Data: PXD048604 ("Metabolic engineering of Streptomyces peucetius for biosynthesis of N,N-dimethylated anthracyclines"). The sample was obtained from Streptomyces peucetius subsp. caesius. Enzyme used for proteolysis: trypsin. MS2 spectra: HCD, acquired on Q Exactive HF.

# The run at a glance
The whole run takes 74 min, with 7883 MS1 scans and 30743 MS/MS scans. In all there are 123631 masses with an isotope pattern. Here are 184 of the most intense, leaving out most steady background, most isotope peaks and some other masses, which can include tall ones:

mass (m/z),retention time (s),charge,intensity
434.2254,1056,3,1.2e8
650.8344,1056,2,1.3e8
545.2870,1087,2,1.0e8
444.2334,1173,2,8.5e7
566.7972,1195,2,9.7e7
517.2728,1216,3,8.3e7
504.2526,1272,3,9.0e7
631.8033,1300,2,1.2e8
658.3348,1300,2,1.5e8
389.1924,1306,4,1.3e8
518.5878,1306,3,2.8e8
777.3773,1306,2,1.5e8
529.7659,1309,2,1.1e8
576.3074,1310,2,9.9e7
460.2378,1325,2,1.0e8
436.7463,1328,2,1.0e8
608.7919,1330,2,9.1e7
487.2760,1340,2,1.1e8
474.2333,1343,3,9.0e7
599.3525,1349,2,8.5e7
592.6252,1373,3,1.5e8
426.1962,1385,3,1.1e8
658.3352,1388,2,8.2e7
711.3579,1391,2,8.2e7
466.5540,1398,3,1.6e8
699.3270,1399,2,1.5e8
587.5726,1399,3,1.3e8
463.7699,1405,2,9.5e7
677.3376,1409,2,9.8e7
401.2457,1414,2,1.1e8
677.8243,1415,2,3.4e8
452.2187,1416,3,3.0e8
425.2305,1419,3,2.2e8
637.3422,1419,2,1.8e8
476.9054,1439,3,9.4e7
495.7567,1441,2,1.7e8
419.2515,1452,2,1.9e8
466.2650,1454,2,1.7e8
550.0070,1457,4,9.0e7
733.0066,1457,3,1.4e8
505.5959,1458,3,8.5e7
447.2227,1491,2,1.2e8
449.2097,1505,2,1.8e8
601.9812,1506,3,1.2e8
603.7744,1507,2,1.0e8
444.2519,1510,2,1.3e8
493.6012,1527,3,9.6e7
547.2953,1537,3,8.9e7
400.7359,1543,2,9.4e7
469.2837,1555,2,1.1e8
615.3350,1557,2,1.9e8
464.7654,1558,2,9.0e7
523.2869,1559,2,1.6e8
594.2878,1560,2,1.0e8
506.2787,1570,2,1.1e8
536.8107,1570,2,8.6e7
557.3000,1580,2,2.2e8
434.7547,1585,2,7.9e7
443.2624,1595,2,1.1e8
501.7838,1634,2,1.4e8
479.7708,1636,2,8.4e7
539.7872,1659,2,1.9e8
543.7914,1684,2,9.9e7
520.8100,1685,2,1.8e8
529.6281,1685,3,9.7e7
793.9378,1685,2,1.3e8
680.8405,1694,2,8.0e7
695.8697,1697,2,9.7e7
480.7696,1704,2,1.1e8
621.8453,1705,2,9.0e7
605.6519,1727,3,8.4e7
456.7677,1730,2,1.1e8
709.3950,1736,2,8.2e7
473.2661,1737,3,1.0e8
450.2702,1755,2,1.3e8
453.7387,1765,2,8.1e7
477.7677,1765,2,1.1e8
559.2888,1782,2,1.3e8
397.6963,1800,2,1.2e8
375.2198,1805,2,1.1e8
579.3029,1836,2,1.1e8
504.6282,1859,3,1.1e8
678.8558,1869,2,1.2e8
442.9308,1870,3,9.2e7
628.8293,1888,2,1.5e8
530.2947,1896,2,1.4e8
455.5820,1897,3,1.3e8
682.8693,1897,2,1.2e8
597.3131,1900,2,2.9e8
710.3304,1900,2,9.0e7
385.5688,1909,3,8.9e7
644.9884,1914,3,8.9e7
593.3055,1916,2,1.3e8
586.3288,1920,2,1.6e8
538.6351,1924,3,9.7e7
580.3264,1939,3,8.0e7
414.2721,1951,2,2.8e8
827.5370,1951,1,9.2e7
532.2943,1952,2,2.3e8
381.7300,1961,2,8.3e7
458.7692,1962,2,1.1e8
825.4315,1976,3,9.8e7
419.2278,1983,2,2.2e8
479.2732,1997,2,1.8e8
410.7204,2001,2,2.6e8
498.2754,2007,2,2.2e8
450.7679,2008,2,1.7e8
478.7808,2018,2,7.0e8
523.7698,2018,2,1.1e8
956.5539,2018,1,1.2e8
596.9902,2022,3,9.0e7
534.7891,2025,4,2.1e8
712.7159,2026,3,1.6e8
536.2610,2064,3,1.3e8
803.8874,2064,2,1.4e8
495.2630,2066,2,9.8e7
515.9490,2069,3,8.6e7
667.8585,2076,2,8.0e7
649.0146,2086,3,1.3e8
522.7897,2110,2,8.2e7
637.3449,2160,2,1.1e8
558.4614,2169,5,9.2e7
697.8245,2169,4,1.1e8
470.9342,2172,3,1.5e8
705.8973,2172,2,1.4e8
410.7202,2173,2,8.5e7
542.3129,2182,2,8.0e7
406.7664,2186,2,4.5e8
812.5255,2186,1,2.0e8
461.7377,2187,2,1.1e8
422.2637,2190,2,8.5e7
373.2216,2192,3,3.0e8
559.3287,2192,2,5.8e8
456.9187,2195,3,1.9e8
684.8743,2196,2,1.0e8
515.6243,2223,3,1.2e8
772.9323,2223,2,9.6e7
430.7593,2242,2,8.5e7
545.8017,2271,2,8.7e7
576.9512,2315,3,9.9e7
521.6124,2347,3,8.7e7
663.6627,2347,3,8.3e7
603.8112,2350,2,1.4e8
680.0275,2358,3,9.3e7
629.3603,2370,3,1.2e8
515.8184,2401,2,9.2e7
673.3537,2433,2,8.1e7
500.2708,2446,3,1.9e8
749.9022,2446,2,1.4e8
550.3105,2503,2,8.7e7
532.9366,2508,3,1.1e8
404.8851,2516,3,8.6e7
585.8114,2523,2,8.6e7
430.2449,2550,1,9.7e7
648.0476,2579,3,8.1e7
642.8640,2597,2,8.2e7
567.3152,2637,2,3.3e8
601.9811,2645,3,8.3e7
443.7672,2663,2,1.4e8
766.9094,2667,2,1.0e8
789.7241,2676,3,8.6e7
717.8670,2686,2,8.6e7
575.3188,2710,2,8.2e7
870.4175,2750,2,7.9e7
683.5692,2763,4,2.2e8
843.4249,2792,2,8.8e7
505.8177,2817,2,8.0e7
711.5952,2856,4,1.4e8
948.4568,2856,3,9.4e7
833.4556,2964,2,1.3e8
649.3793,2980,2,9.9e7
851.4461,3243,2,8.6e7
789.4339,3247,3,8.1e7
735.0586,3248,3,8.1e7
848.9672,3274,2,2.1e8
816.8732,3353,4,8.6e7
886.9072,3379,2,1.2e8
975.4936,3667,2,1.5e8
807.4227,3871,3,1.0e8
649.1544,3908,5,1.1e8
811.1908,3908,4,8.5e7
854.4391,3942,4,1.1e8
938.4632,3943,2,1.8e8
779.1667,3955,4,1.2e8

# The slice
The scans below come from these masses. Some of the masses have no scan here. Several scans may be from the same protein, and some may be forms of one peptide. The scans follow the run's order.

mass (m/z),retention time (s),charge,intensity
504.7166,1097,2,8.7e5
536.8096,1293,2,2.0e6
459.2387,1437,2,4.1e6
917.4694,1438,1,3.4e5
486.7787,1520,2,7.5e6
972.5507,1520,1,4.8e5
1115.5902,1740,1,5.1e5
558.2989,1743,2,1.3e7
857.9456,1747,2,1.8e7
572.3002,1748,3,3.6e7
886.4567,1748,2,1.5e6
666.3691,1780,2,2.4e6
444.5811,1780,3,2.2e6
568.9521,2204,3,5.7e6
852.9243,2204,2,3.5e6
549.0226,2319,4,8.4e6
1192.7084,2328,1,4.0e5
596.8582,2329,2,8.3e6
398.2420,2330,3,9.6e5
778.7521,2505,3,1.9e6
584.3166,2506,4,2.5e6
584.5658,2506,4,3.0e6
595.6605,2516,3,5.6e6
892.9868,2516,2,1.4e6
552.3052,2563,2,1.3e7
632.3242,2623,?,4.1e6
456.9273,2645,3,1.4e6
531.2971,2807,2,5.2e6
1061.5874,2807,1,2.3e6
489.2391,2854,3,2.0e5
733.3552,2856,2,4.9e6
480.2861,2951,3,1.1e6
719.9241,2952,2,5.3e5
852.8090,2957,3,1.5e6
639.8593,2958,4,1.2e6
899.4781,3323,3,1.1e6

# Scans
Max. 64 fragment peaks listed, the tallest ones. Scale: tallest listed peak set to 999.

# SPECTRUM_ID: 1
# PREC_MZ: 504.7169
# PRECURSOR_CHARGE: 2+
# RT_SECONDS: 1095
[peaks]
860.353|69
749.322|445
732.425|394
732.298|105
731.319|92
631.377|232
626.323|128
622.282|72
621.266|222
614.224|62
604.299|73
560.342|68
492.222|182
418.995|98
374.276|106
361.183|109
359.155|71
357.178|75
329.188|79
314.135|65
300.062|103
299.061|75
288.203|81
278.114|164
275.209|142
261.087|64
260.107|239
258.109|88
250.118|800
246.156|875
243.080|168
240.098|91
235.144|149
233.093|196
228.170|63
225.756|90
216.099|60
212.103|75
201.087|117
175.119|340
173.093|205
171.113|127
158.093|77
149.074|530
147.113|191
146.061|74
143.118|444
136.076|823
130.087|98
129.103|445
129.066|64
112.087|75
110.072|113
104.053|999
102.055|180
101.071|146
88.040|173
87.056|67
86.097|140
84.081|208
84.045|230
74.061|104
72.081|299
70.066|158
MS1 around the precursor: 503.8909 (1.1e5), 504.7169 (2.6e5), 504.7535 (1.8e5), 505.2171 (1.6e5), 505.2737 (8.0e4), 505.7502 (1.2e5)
Peptide call: MQQEMDAR
Estimated probability: 99%
Alternatives: none
Assignments:
84.045 → imm(E-H2O)
88.040 → imm(D)
101.071 → imm(Q)
102.055 → imm(E)
104.053 → imm(M)
112.087 → imm(R-NH3)
158.093 → y1-NH3
175.119 → y1
243.080 → b2-NH3
246.156 → y2
260.107 → b2
361.183 → y3
492.222 → y4
621.266 → y5
731.319 → y6-H2O
732.298 → y6-NH3
749.322 → y6
860.353 → y7-NH3

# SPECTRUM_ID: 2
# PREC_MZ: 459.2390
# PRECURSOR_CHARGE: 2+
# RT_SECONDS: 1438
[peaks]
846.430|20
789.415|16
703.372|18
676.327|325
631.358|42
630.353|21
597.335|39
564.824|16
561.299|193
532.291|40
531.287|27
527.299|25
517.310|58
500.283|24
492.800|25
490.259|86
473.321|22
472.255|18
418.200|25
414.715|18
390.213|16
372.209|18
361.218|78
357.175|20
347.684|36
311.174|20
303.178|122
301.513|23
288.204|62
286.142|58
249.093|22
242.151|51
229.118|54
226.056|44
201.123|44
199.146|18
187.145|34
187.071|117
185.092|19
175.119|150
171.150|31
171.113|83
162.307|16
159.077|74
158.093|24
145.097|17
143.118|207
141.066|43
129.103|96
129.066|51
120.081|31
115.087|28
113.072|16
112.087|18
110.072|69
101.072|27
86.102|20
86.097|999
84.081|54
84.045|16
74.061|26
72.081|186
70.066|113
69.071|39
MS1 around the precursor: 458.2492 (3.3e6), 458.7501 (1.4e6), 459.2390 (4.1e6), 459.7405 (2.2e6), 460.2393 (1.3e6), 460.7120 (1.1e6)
Peptide call: AGIDAESVR
Estimated probability: 99%
Alternatives: none
Assignments:
72.081 → imm(V)
84.045 → imm(E-H2O)
86.097 → imm(L/I)
101.072 → a2
112.087 → imm(R-NH3)
129.066 → b2
143.118 → int GI-CO
158.093 → y1-NH3
159.077 → int DA-CO
171.113 → int GI
175.119 → y1
187.071 → int DA
201.123 → int ID-CO
229.118 → int ID
242.151 → b3
286.142 → int GID
357.175 → b4
361.218 → y3
414.715 → y8-H2O^2+
472.255 → y4-H2O
490.259 → y4
561.299 → y5
676.327 → y6
789.415 → y7
846.430 → y8

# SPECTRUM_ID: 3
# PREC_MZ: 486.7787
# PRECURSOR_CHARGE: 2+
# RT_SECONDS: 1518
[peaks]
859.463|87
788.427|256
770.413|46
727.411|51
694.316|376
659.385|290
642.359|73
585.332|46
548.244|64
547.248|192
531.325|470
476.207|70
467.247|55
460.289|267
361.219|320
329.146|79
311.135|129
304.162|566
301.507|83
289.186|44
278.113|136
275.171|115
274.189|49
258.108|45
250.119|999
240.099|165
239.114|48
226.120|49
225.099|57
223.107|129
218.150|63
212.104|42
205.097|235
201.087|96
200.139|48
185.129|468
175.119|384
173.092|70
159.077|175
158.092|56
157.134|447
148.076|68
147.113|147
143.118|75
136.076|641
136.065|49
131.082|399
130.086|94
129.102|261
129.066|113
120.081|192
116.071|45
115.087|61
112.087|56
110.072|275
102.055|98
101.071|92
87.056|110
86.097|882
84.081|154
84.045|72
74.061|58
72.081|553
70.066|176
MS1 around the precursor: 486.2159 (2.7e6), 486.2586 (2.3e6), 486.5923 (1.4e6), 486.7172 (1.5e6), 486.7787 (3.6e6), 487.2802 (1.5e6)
Peptide call: LAEQAVSVR
Estimated probability: 99%
Alternatives: none
Assignments:
72.081 → imm(V)
84.045 → imm(E-H2O)
86.097 → imm(L/I)
101.071 → imm(Q)
102.055 → imm(E)
112.087 → imm(R-NH3)
157.134 → a2
158.092 → y1-NH3
175.119 → y1
185.129 → b2
274.189 → y2
311.135 → int AEQ-H2O
329.146 → int AEQ
361.219 → y3
460.289 → y4
531.325 → y5
642.359 → y6-NH3
659.385 → y6
770.413 → y7-H2O
788.427 → y7
859.463 → y8

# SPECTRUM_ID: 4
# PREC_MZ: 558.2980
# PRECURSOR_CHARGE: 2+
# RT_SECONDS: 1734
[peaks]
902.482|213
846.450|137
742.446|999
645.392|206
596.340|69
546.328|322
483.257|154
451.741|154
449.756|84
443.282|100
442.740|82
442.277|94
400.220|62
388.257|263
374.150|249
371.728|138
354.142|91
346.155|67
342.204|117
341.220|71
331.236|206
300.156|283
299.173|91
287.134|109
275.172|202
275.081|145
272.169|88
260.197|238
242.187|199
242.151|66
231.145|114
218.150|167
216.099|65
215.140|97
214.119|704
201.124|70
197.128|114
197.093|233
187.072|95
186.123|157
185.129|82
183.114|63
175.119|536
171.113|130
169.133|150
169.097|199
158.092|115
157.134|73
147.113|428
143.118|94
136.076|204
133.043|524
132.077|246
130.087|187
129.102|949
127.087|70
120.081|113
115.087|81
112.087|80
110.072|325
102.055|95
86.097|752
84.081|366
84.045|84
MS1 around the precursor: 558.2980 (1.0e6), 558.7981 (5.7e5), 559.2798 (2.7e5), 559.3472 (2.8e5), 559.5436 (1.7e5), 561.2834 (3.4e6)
Peptide call: VNC[+57.0215]PVSQALK
Estimated probability: 99%
Alternatives: none
Assignments:
84.045 → imm(Q-NH3)
84.081 → imm(K-NH3)
86.097 → imm(L/I)
129.102 → y1-H2O
130.087 → y1-NH3
133.043 → imm(C(cam))
147.113 → y1
157.134 → int AL-CO
169.133 → int PV-CO
185.129 → int AL
186.123 → a2
197.093 → b2-NH3
197.128 → int PV
214.119 → b2
216.099 → int SQ
242.187 → y2-H2O
260.197 → y2
275.081 → int NC[+57.0215]
287.134 → int SQA
331.236 → y3
346.155 → a3
371.728 → y7^2+
374.150 → b3
400.220 → int SQAL
442.740 → y8-H2O^2+
451.741 → y8^2+
483.257 → int PVSQA
546.328 → y5
596.340 → int PVSQAL
645.392 → y6
742.446 → y7
902.482 → y8

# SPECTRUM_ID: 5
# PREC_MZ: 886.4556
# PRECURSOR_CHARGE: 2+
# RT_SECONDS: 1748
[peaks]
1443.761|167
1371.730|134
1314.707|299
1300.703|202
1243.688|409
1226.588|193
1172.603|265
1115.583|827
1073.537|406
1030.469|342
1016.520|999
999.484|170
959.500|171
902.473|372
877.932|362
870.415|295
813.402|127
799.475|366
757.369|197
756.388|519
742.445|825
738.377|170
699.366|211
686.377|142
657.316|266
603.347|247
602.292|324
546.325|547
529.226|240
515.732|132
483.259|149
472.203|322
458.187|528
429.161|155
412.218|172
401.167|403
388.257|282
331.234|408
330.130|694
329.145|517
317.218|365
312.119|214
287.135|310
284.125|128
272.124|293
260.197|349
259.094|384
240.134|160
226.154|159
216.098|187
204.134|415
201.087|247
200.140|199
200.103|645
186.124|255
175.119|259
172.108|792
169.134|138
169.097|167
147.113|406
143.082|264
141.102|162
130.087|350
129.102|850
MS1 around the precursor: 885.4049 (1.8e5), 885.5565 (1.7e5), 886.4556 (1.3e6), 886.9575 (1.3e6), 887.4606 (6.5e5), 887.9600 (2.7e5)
Compared with scan 4, the neutral mass is about 656.32 Da heavier. Shared peaks include scan 4's y1, y2, y3, y5, y7 and y8. Shifted by that mass: scan 4's b3 to 1030.469 (b9 here).
Peptide call: [+57.0215]-AAEEAKVNC[+57.0215]PVSQALK
Estimated probability: 70%
Alternatives: none
Assignments:
129.102 → y1-H2O
130.087 → y1-NH3
147.113 → y1
172.108 → a2
200.103 → b2
200.140 → int AK
201.087 → int AE
216.098 → int SQ
259.094 → int EE
260.197 → y2
287.135 → int SQA
312.119 → int AEE-H2O
329.145 → b3
330.130 → int AEE
331.234 → y3
401.167 → int AEEA
412.218 → int PVSQ
458.187 → b4
483.259 → int PVSQA
515.732 → b9^2+
529.226 → b5
546.325 → y5
657.316 → b6
738.377 → b7-H2O
742.445 → y7
756.388 → b7
813.402 → b15^2+
877.932 → p-NH3^2+
902.473 → y8
999.484 → y9-NH3
1016.520 → y9
1030.469 → b9
1115.583 → y10
1226.588 → b11
1243.688 → y11
1314.707 → y12
1443.761 → y13

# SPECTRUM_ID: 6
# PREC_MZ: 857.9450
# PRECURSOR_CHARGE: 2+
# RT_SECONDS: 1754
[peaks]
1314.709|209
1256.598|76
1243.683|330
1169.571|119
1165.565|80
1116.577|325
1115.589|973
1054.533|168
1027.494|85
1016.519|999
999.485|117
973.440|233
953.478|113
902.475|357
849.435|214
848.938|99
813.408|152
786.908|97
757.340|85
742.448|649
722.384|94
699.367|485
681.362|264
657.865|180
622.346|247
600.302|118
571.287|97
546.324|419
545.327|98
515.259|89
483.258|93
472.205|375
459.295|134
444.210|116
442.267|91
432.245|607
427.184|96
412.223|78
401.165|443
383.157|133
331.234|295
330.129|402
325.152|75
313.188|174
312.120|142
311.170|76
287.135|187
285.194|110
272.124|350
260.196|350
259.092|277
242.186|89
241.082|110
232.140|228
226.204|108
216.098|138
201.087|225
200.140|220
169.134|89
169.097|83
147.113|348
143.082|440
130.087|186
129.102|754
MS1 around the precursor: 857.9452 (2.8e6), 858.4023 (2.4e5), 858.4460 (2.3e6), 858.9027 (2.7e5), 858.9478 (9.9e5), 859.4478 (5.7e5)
Compared with scan 4, this peptide measures about 599.29 Da heavier. Shared peaks include scan 4's y1, y2, y3, y5, y7 and y8. Shifted by that mass: that scan's b2 to 813.408 (b8 here), b3 to 973.440 (b9 here).
Peptide call: AAEEAKVNC[+57.0215]PVSQALK
Estimated probability: 99%
Alternatives: none
Assignments:
129.102 → y1-H2O
130.087 → y1-NH3
143.082 → b2
147.113 → y1
200.140 → int AK
201.087 → int AE
216.098 → int SQ
241.082 → int EE-H2O
242.186 → y2-H2O
259.092 → int EE
260.196 → y2
272.124 → b3
287.135 → int SQA
312.120 → int AEE-H2O
313.188 → int QAL
330.129 → int AEE
331.234 → y3
383.157 → b4-H2O
401.165 → b4
442.267 → y4-NH3
444.210 → a5
459.295 → y4
472.205 → b5
483.258 → int PVSQA
546.324 → y5
600.302 → b6
622.346 → y11^2+
657.865 → y12^2+
681.362 → b7-H2O
699.367 → b7
722.384 → y13^2+
742.448 → y7
786.908 → y14^2+
813.408 → b8
848.938 → p-H2O^2+
849.435 → p-NH3^2+
902.475 → y8
973.440 → b9
999.485 → y9-NH3
1016.519 → y9
1115.589 → y10
1169.571 → b11
1243.683 → y11
1256.598 → b12
1314.709 → y12

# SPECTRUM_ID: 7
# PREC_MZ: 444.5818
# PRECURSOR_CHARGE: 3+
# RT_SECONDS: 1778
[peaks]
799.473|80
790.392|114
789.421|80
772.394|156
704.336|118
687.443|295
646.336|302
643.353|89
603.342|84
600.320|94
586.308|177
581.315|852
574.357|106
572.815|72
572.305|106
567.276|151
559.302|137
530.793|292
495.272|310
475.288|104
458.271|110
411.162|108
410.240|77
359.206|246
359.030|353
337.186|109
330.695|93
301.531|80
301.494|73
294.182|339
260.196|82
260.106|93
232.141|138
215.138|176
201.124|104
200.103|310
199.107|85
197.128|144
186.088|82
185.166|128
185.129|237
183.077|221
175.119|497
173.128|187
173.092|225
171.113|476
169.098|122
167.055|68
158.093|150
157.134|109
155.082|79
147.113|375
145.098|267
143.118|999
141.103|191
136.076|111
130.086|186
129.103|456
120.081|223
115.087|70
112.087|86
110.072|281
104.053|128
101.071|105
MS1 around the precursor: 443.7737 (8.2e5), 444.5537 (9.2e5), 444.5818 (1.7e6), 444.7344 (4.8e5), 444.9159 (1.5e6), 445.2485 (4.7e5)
Peptide call: AVTATVESLRER
Estimated probability: 99%
Alternatives: none
Assignments:
112.087 → imm(R-NH3)
143.118 → a2
158.093 → y1-NH3
171.113 → b2
175.119 → y1
330.695 → y5^2+
495.272 → y8^2+
530.793 → y9^2+
572.305 → y10-H2O^2+
581.315 → y10^2+
643.353 → y5-NH3
772.394 → y6-NH3
789.421 → y6

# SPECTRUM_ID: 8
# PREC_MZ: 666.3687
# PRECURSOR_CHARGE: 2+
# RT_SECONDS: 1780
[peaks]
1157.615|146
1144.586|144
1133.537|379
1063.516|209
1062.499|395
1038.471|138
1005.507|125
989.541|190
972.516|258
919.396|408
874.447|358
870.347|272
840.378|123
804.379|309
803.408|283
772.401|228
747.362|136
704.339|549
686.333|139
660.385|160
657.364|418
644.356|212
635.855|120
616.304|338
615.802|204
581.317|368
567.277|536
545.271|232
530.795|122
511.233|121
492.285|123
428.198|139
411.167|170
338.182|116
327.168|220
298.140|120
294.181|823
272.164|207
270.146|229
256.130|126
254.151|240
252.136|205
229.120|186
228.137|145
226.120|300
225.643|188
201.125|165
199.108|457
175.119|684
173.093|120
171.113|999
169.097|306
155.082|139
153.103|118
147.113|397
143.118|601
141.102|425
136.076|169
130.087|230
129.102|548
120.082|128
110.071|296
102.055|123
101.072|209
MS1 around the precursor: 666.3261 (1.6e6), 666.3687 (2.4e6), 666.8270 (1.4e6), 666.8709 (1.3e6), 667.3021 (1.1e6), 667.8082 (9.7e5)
Same neutral mass as scan 7, in a different charge state and at about the same time. The peaks in common include scan 7's b2, y1, y9^2+ and y10^2+.
Peptide call: AVTATVESLRER
Estimated probability: 90%
Alternatives: none
Assignments:
102.055 → imm(E)
143.118 → a2
153.103 → b2-H2O
171.113 → b2
175.119 → y1
254.151 → b3-H2O
272.164 → b3
530.795 → y9^2+
581.317 → y10^2+
657.364 → p-H2O^2+
660.385 → y5
772.401 → y6-NH3
972.516 → y8-NH3
989.541 → y8
1144.586 → y10-NH3
1157.615 → b11
Probably mixed in: TPAGMAVHTGDFK (2+, m/z 666.33): y1 147.113, b2 199.108, b3 270.146, y2 294.181, b4 327.168, y5 567.277, y6 704.339, y7 803.408, y8 874.447, b11 1038.471

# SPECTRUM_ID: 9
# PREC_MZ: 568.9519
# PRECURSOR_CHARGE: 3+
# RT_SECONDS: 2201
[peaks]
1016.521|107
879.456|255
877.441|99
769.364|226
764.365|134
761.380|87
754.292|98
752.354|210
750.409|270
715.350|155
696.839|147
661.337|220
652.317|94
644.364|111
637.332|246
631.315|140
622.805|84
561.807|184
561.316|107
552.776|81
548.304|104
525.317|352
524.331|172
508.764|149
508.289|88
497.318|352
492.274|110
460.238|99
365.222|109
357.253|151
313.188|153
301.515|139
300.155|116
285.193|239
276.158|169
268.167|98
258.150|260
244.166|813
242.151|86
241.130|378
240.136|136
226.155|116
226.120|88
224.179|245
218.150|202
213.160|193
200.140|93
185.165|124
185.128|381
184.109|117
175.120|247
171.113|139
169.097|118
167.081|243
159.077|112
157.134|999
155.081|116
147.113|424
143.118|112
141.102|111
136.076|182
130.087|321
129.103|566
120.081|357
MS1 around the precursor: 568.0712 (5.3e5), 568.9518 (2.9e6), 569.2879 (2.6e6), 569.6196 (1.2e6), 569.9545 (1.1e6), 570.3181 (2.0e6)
Peptide call: ALQMGTSHELGTNFAK
Estimated probability: 99%
Alternatives: none
Assignments:
120.081 → imm(F)
129.103 → y1-H2O
130.087 → y1-NH3
147.113 → y1
157.134 → a2
185.128 → b2
200.140 → y2-H2O
218.150 → y2
240.136 → y4^2+
285.193 → a3
300.155 → int ELG
313.188 → b3
365.222 → y3
508.764 → y9^2+
622.805 → y12-NH3^2+
631.315 → y12^2+
637.332 → y6
696.839 → y13^2+
750.409 → y7
752.354 → y14-NH3^2+
879.456 → y8
1016.521 → y9

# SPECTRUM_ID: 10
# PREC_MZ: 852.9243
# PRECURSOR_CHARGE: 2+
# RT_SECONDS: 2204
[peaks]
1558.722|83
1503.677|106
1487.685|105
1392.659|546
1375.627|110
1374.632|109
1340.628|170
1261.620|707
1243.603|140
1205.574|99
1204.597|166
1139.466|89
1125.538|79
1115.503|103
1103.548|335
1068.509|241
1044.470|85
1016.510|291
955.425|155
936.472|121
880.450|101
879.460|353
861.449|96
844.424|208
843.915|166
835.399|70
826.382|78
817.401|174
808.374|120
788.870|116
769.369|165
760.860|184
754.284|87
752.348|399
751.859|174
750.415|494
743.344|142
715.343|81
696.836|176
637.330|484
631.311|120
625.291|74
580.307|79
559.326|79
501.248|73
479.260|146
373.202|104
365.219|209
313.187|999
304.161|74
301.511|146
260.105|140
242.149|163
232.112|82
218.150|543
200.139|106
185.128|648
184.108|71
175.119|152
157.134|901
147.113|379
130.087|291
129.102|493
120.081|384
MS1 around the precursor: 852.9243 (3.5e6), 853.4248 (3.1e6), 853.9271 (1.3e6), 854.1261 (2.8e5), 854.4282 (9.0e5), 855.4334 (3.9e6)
Same neutral mass as scan 9, at another charge and at about the same time. Recurring here: scan 9's y2, y3, y6, y7, y8, y9, y12^2+ and y13^2+.
Peptide call: ALQMGTSHELGTNFAK
Estimated probability: 99%
Alternatives: none
Assignments:
120.081 → imm(F)
129.102 → y1-H2O
130.087 → y1-NH3
147.113 → y1
157.134 → a2
185.128 → b2
200.139 → y2-H2O
218.150 → y2
232.112 → int QM-CO
242.149 → int LQ
260.105 → int QM
313.187 → b3
365.219 → y3
479.260 → y4
501.248 → b5
580.307 → y5
631.311 → y12^2+
637.330 → y6
696.836 → y13^2+
750.415 → y7
751.859 → y14-H2O^2+
752.348 → y14-NH3^2+
760.860 → y14^2+
808.374 → b8-H2O
817.401 → y15^2+
826.382 → b8
843.915 → p-H2O^2+
844.424 → p-H2O^2+ isotope
861.449 → y8-H2O
879.460 → y8
955.425 → b9
1016.510 → y9
1068.509 → b10
1103.548 → y10
1125.538 → b11
1204.597 → y11
1243.603 → y12-H2O
1261.620 → y12
1340.628 → b13
1374.632 → y13-H2O
1375.627 → y13-NH3
1392.659 → y13
1487.685 → b14
1503.677 → y14-NH3
1558.722 → b15

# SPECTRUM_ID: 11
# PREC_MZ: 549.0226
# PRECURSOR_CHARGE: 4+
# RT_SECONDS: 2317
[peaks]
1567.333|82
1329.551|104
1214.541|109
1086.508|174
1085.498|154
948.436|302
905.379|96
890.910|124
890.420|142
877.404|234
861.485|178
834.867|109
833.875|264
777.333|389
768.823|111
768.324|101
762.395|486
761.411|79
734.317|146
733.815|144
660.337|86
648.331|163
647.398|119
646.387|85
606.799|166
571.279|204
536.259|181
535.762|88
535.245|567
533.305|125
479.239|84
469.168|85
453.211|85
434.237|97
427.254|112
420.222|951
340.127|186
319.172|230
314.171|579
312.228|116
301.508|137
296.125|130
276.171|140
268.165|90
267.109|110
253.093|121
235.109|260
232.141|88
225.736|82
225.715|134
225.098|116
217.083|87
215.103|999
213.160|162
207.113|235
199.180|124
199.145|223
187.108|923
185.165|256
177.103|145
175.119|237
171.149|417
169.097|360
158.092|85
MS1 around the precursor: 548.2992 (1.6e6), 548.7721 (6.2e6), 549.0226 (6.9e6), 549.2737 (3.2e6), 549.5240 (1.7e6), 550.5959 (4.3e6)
Peptide call: unknown

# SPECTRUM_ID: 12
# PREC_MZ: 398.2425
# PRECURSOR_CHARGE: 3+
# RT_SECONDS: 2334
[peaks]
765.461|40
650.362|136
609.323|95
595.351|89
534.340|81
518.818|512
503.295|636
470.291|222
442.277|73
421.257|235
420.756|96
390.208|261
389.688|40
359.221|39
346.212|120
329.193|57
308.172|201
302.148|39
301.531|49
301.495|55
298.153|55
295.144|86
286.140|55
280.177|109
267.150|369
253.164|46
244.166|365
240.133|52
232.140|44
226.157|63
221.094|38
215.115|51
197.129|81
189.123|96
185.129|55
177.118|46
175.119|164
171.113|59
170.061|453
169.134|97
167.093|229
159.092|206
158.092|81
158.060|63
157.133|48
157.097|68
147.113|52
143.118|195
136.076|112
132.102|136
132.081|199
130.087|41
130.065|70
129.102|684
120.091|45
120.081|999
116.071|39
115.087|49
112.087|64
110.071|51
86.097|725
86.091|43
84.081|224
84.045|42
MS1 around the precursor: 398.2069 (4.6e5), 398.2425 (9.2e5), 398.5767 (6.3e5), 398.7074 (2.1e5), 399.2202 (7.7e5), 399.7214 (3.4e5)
Peptide call: GVPVRIEIGPR
Estimated probability: 90%
Alternatives: none
Assignments:
84.045 → imm(E-H2O)
86.097 → imm(L/I)
112.087 → imm(R-NH3)
129.102 → a2
157.097 → b2
158.092 → y1-NH3
175.119 → y1
226.157 → a3
329.193 → y3
346.212 → y9^3+
420.756 → y7^2+
442.277 → y4
470.291 → y8^2+
518.818 → y9^2+

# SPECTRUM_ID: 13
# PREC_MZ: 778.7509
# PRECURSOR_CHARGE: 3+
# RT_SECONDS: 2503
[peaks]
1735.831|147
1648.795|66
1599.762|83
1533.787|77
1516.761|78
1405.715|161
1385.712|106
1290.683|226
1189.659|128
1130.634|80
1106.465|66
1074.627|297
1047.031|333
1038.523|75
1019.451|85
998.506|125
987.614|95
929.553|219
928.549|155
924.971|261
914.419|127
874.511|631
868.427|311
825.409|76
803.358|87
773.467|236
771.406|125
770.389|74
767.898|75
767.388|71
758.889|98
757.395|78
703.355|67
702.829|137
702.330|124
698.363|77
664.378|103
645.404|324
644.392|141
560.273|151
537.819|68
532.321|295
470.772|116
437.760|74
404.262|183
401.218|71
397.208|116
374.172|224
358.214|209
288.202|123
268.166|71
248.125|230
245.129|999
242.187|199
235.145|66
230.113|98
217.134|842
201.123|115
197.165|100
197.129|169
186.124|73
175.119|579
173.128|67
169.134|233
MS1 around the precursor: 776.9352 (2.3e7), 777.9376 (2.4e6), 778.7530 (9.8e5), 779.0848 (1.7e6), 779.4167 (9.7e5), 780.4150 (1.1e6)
Peptide call: IKPFISDQDTDSITQLQTKR
Estimated probability: 99%
Alternatives: none
Assignments:
173.128 → int IS-CO
175.119 → y1
201.123 → int IS
217.134 → int PF-CO
230.113 → int TQ
235.145 → b4-NH3^2+
242.187 → b2
245.129 → int PF
358.214 → int PFI
404.262 → y3
437.760 → y7^2+
532.321 → y4
537.819 → y9^2+
560.273 → int PFISD
645.404 → y5
758.889 → y13-NH3^2+
767.388 → y13^2+
773.467 → y6
868.427 → y15^2+
874.511 → y7
924.971 → y16^2+
998.506 → y17^2+
1038.523 → y18-NH3^2+
1047.031 → y18^2+
1074.627 → y9
1189.659 → y10
1405.715 → y12
1516.761 → y13-NH3
1533.787 → y13
1648.795 → y14
1735.831 → y15

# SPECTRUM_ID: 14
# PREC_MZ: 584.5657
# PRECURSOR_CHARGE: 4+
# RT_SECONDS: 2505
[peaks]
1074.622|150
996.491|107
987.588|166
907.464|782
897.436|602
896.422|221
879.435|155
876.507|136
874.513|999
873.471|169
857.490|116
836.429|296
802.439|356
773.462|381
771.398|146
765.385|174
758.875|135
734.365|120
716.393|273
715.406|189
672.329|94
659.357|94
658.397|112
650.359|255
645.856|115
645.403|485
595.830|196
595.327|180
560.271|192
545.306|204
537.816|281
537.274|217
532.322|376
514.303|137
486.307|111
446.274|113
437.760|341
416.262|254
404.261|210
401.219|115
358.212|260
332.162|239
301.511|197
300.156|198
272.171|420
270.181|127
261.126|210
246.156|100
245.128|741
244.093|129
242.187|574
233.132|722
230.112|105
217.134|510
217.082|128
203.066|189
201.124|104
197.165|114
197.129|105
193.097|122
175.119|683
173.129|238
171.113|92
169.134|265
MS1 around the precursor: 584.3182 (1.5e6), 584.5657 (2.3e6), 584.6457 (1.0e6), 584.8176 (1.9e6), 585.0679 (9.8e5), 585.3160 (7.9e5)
Peptide call: IKPFISDQDTDSITQLQTKR at M+1
Estimated probability: 99%
Alternatives: none
Assignments:
175.119 → y1
242.187 → b2
358.212 → int PFI
404.261 → y3
437.760 → y7^2+
486.307 → b4
514.303 → y4-H2O
532.322 → y4
537.816 → y9^2+
560.271 → int PFISD
595.327 → y10^2+
595.830 → y10^2+ isotope
645.403 → y5
645.856 → y11^2+
758.875 → y13-NH3^2+
773.462 → y6
836.429 → b15-H2O^2+
857.490 → y7-NH3
874.513 → y7
987.588 → y8
1074.622 → y9

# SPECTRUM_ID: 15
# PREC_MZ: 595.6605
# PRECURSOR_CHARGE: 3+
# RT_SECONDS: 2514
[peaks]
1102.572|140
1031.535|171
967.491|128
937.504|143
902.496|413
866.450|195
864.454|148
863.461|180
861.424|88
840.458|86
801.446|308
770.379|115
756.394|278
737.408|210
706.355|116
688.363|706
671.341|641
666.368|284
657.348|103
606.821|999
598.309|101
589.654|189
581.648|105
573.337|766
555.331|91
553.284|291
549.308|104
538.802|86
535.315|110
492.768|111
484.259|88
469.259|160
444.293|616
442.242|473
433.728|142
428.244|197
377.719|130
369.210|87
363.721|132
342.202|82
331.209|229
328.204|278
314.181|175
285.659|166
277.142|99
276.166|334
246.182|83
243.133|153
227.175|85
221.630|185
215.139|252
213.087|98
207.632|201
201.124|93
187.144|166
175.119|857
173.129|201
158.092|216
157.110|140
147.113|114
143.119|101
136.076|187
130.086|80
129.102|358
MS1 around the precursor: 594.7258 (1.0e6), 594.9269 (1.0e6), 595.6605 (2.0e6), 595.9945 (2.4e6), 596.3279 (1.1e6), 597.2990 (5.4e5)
Peptide call: RREQLAETLDEIGVR
Estimated probability: 99%
Alternatives: none
Assignments:
157.110 → b2^2+
158.092 → y1-NH3
175.119 → y1
187.144 → int TL-CO
215.139 → int TL
221.630 → b3^2+
243.133 → int EI
285.659 → b4^2+
314.181 → y3-NH3
331.209 → y3
342.202 → b5^2+
369.210 → b6-NH3^2+
377.719 → b6^2+
433.728 → b7-NH3^2+
442.242 → b7^2+
444.293 → y4
492.768 → b8^2+
549.308 → b9^2+
553.284 → b4-NH3
555.331 → y5-H2O
573.337 → y5
589.654 → p-H2O^3+
598.309 → b10-NH3^2+
606.821 → b10^2+
666.368 → b5-NH3
671.341 → b11^2+
688.363 → y6
737.408 → b6-NH3
756.394 → b13^2+
801.446 → y7
866.450 → b7-NH3
902.496 → y8
967.491 → b8-NH3
1031.535 → y9
1102.572 → y10

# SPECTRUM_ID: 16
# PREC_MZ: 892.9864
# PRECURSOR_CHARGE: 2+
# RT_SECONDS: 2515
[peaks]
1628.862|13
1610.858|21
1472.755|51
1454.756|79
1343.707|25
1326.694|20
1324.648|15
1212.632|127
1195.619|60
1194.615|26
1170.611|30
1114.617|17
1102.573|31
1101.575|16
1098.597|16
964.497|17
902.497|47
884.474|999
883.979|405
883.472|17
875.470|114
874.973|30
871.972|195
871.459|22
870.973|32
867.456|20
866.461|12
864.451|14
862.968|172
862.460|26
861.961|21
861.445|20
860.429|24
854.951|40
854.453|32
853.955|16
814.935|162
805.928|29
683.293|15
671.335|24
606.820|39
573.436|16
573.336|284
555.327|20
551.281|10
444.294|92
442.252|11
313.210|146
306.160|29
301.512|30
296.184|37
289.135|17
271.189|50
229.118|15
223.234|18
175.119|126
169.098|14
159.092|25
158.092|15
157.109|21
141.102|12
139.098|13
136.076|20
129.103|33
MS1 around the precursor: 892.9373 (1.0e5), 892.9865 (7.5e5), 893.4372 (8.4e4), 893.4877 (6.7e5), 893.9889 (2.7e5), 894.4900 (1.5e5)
Same neutral mass as scan 15, at another charge and at about the same time. The peaks in common include scan 15's b10^2+, b11^2+, y1, y4, y5, y8 and y10.
Peptide call: RREQLAETLDEIGVR
Estimated probability: 99%
Alternatives: none
Assignments:
157.109 → y1-H2O
158.092 → y1-NH3
175.119 → y1
229.118 → int LD
296.184 → b2-NH3
313.210 → b2
442.252 → b3
444.294 → y4
555.327 → y5-H2O
573.336 → y5
606.820 → b10^2+
671.335 → b11^2+
805.928 → b14^2+
814.935 → y14^2+
883.472 → b7
883.979 → p-H2O^2+
884.474 → p-NH3^2+
902.497 → y8
1102.573 → y10
1194.615 → b10-H2O
1195.619 → b10-NH3
1212.632 → b10
1324.648 → b11-NH3
1326.694 → y12-NH3
1343.707 → y12
1454.756 → b12
1472.755 → y13
1610.858 → b14
1628.862 → y14

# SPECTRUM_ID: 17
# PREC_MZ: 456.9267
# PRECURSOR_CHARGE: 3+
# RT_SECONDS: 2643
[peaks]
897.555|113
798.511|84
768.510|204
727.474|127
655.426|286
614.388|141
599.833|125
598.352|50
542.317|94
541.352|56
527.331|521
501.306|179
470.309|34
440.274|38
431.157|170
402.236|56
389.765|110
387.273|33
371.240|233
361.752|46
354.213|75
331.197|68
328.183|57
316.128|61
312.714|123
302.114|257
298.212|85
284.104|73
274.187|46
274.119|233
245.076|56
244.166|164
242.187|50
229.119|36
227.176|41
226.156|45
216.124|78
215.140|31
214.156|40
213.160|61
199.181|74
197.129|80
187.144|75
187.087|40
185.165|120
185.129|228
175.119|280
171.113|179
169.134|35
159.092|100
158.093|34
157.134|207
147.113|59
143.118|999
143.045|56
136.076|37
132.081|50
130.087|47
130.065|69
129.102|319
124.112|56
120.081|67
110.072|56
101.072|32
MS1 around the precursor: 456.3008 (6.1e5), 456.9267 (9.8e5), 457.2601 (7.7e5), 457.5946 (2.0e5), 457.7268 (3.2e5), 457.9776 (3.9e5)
Peptide call: AVDWELKGVPVR
Estimated probability: 99%
Alternatives: none
Assignments:
143.118 → a2
158.093 → y1-NH3
159.092 → imm(W)
169.134 → int VP-CO
171.113 → b2
175.119 → y1
197.129 → int VP
242.187 → int LK
274.119 → int DW-CO
274.187 → y2
302.114 → int DW
316.128 → int WE
354.213 → y3-NH3
371.240 → y3
431.157 → int DWE
440.274 → y8-H2O^2+
470.309 → y4
527.331 → y5
542.317 → y9^2+
599.833 → y10^2+
655.426 → y6
768.510 → y7
897.555 → y8

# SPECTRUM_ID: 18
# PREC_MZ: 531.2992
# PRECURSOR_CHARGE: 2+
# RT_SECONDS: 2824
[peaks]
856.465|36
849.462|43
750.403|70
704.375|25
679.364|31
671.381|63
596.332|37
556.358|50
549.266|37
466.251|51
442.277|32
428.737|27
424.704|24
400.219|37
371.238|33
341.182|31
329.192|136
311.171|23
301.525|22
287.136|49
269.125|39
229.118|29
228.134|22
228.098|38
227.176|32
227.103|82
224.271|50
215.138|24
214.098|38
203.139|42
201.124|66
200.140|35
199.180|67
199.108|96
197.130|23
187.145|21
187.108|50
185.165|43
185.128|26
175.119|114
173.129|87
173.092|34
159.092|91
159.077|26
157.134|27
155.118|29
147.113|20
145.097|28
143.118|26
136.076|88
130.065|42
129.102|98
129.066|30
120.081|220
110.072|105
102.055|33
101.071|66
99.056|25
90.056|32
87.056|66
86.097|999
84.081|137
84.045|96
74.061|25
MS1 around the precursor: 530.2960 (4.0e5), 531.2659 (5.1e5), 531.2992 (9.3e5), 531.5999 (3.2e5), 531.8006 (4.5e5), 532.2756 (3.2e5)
Peptide call: ATNITLSASLA
Estimated probability: 95%
Alternatives: none
Assignments:
74.061 → imm(T)
86.097 → imm(L/I)
87.056 → imm(N)
90.056 → y1
145.097 → a2
173.092 → b2
185.128 → y2-H2O
203.139 → y2
269.125 → b3-H2O
287.136 → b3
400.219 → b4
Probably mixed in: GSPEWWVANVHPGR (3+, m/z 531.26): y1 175.119, y3 329.192, y4 466.251, y6 679.364, y7 750.403

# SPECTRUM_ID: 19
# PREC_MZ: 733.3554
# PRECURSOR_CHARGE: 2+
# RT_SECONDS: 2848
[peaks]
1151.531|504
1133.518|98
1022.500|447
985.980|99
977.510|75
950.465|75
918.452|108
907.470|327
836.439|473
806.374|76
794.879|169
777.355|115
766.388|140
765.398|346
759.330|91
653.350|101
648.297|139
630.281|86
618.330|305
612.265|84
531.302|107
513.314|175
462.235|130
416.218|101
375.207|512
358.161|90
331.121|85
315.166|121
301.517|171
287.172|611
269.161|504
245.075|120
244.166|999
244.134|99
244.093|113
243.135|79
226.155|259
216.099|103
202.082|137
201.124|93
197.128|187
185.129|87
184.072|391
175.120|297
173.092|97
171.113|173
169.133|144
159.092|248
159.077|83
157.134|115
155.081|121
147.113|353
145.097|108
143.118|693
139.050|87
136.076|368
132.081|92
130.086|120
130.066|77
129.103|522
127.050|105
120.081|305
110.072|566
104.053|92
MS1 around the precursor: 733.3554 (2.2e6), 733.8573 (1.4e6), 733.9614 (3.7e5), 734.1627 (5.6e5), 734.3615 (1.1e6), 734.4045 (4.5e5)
Peptide call: GSGIEDAAFSGVMPK
Estimated probability: 99%
Alternatives: none
Assignments:
104.053 → imm(M)
120.081 → imm(F)
127.050 → b2-H2O
129.103 → y1-H2O
130.086 → y1-NH3
143.118 → int GI-CO
147.113 → y1
171.113 → int GI
184.072 → b3-H2O
202.082 → b3
226.155 → y2-H2O
243.135 → int IE
244.166 → y2
245.075 → int ED
287.172 → a4
315.166 → b4
358.161 → int IED
375.207 → y3
531.302 → y5
612.265 → b7-H2O
618.330 → y6
630.281 → b7
765.398 → y7
836.439 → y8
907.470 → y9
1022.500 → y10
1133.518 → y11-H2O
1151.531 → y11

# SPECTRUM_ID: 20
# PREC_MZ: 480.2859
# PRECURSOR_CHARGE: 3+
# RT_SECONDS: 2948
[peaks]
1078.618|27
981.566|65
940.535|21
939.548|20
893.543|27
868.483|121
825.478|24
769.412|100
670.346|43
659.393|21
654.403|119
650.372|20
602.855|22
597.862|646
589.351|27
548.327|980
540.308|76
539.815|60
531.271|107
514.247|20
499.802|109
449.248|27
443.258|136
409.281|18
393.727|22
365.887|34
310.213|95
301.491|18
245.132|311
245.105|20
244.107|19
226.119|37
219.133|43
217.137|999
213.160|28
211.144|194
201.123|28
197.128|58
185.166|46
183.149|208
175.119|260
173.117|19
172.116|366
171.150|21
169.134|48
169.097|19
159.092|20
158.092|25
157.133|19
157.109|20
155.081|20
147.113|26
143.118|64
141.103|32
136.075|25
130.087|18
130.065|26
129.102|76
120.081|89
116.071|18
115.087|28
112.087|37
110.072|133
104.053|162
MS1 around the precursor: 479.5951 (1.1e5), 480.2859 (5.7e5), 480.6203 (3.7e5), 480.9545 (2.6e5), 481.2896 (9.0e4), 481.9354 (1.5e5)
Peptide call: MIVPLVVRPQMR
Estimated probability: 99%
Alternatives: none
Assignments:
104.053 → imm(M)
112.087 → imm(R-NH3)
157.109 → y1-H2O
158.092 → y1-NH3
169.134 → int VP-CO
175.119 → y1
183.149 → int PL-CO
185.166 → int IV-CO
197.128 → int VP
211.144 → int PL
213.160 → int IV
217.137 → a2
226.119 → int PQ
245.132 → b2
310.213 → int IVP
365.887 → y9^3+
393.727 → y6^2+
409.281 → int VPLV
443.258 → y7^2+
499.802 → y8^2+
514.247 → y4-NH3
531.271 → y4
539.815 → y9-NH3^2+
548.327 → y9^2+
589.351 → y10-NH3^2+
597.862 → y10^2+
654.403 → y11^2+
670.346 → y5-NH3
769.412 → y6-NH3
868.483 → y7-NH3
981.566 → y8-NH3
1078.618 → y9-NH3

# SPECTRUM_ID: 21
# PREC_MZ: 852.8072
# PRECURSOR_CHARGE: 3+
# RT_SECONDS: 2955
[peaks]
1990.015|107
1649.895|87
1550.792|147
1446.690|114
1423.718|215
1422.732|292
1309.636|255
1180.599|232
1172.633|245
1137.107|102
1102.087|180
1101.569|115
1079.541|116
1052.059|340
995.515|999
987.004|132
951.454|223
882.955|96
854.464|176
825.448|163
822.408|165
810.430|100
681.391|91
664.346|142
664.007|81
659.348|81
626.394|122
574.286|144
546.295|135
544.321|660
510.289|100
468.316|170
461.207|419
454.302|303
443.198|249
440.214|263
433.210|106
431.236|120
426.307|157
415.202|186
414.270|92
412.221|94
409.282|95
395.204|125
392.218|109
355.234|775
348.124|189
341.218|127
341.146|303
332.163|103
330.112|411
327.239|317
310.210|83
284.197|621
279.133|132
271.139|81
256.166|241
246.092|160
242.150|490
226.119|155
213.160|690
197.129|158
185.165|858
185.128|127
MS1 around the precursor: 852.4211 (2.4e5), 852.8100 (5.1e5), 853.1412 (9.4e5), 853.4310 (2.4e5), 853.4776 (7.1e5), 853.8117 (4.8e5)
Peptide call: VLAAVLPQDVKLETKEYDLGAQR
Estimated probability: 99%
Alternatives: none
Assignments:
185.128 → int LA
185.165 → a2
213.160 → b2
226.119 → int PQ
242.150 → int AAV
256.166 → int LAA
284.197 → b3
327.239 → a4
341.146 → int PQD
355.234 → b4
426.307 → a5
431.236 → y4
440.214 → int PQDV
454.302 → b5
544.321 → y5
659.348 → y6
681.391 → int PQDVKL
822.408 → y7
825.448 → y14^2+
882.955 → y15^2+
951.454 → y8
987.004 → y17-NH3^2+
995.515 → y17^2+
1052.059 → y18^2+
1079.541 → y9
1137.107 → y20^2+
1172.633 → y21^2+
1180.599 → y10
1309.636 → y11
1422.732 → y12
1649.895 → y14
1990.015 → y17

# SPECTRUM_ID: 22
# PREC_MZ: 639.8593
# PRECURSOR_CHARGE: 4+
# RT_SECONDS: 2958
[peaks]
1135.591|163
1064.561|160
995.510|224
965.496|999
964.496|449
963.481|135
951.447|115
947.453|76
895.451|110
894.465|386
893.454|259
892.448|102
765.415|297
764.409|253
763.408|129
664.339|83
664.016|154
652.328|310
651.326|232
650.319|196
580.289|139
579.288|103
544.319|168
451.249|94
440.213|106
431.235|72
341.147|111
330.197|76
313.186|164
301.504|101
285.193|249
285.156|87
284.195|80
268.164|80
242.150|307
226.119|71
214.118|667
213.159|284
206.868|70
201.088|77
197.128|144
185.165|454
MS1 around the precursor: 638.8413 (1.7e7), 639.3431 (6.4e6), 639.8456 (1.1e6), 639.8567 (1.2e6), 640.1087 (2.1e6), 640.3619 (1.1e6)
The same neutral mass as scan 21, in a different charge state and at about the same time. Recurring here: that scan's b2, b3, y4, y5, y8 and y17^2+.
Peptide call: VLAAVLPQDVKLETKEYDLGAQR
Estimated probability: 90%
Alternatives: none
Assignments:
185.165 → a2
213.159 → b2
284.195 → b3
431.235 → y4
544.319 → y5
664.016 → y17^3+
951.447 → y8
995.510 → y17^2+
Probably mixed in: AAAVAELAEQFR (2+, m/z 638.34): b3 214.118, b4 313.186, y4 579.288, y5 650.319, y6 763.408, y7 892.448, y8 963.481

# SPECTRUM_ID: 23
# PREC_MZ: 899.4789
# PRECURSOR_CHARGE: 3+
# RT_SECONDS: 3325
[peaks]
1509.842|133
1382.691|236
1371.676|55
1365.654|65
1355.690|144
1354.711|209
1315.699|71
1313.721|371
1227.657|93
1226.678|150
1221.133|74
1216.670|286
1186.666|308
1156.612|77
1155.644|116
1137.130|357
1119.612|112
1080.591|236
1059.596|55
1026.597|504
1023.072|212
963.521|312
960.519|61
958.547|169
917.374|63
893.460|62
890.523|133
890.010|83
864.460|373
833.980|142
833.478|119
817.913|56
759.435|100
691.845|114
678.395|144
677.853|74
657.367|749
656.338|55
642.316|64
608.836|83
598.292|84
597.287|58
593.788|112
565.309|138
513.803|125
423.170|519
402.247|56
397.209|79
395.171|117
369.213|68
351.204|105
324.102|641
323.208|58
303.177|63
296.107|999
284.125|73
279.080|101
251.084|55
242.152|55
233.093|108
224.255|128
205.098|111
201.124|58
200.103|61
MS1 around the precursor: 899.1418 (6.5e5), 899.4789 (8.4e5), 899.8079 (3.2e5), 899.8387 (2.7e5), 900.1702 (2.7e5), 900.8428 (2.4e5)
Peptide call: C[+57.0215]YVLDEHLRPVPPGVVGELYVAGR at M+1
Estimated probability: 99%
Alternatives: none
Assignments:
296.107 → a2
303.177 → y3
324.102 → b2
351.204 → int VPPG
395.171 → a3
402.247 → y4
423.170 → b3
565.309 → y5
593.788 → b9^2+
608.836 → y12^2+
642.316 → b10^2+
657.367 → y13^2+
678.395 → y6
691.845 → b11^2+
833.478 → y16^2+
833.980 → y16^2+ isotope
864.460 → y8
890.010 → y17^2+
893.460 → p-NH3^3+
917.374 → b7
958.547 → y18^2+
963.521 → y9
1023.072 → y19^2+
1080.591 → y20^2+
1119.612 → y11
1137.130 → y21^2+
1186.666 → y22^2+
1216.670 → y12
1313.721 → y13
1365.654 → b11-NH3
1382.691 → b11
1509.842 → y15

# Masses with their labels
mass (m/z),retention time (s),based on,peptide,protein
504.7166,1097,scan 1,MQQEMDAR,proS
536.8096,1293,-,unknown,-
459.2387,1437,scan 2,AGIDAESVR,-
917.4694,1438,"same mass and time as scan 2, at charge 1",AGIDAESVR,-
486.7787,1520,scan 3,LAEQAVSVR,proS
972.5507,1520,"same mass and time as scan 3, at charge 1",LAEQAVSVR,proS
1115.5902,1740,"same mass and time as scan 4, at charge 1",VNC[+57.0215]PVSQALK,OsmC family protein (A0ABY6IDU7)
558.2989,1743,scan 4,VNC[+57.0215]PVSQALK,OsmC family protein (A0ABY6IDU7)
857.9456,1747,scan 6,AAEEAKVNC[+57.0215]PVSQALK,OsmC family protein (A0ABY6IDU7)
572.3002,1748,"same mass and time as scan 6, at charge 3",AAEEAKVNC[+57.0215]PVSQALK,OsmC family protein (A0ABY6IDU7)
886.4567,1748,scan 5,[+57.0215]-AAEEAKVNC[+57.0215]PVSQALK (uncertain),"OsmC family protein (A0ABY6IDU7), if the peptide is right"
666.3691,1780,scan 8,AVTATVESLRER,-
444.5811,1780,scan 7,AVTATVESLRER,-
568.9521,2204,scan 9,ALQMGTSHELGTNFAK,proS
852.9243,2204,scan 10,ALQMGTSHELGTNFAK,proS
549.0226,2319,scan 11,unknown,-
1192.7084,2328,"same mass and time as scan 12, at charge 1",GVPVRIEIGPR,proS
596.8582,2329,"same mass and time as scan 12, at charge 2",GVPVRIEIGPR,proS
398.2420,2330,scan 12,GVPVRIEIGPR,proS
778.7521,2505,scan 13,IKPFISDQDTDSITQLQTKR,-
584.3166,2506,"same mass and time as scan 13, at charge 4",IKPFISDQDTDSITQLQTKR,-
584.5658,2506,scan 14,IKPFISDQDTDSITQLQTKR at M+1,-
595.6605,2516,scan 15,RREQLAETLDEIGVR,-
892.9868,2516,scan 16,RREQLAETLDEIGVR,-
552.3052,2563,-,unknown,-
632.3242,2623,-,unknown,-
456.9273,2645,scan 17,AVDWELKGVPVR,proS
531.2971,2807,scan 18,ATNITLSASLA,OsmC family protein (A0ABY6IDU7)
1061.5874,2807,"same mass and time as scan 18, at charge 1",ATNITLSASLA,OsmC family protein (A0ABY6IDU7)
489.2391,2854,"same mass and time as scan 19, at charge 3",GSGIEDAAFSGVMPK,-
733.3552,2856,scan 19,GSGIEDAAFSGVMPK,-
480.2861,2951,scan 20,MIVPLVVRPQMR,-
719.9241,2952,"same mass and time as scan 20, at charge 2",MIVPLVVRPQMR,-
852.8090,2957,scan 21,VLAAVLPQDVKLETKEYDLGAQR,-
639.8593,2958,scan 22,VLAAVLPQDVKLETKEYDLGAQR,-
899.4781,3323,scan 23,C[+57.0215]YVLDEHLRPVPPGVVGELYVAGR at M+1,-

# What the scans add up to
- Scans 1, 3, 9, 10, 12 and 17: 5 peptides of Proline--tRNA ligase (proS, A0ABY6ICD6). These scans cover residues 50-57, 224-239, 333-350 and 436-444 of its 470 residues.
- Scans 4, 6 and 18: 3 peptides of OsmC family protein (OGH68_29345, A0ABY6IDU7). These scans cover residues 116-142 of its 142 residues. Scan 5 may belong here too.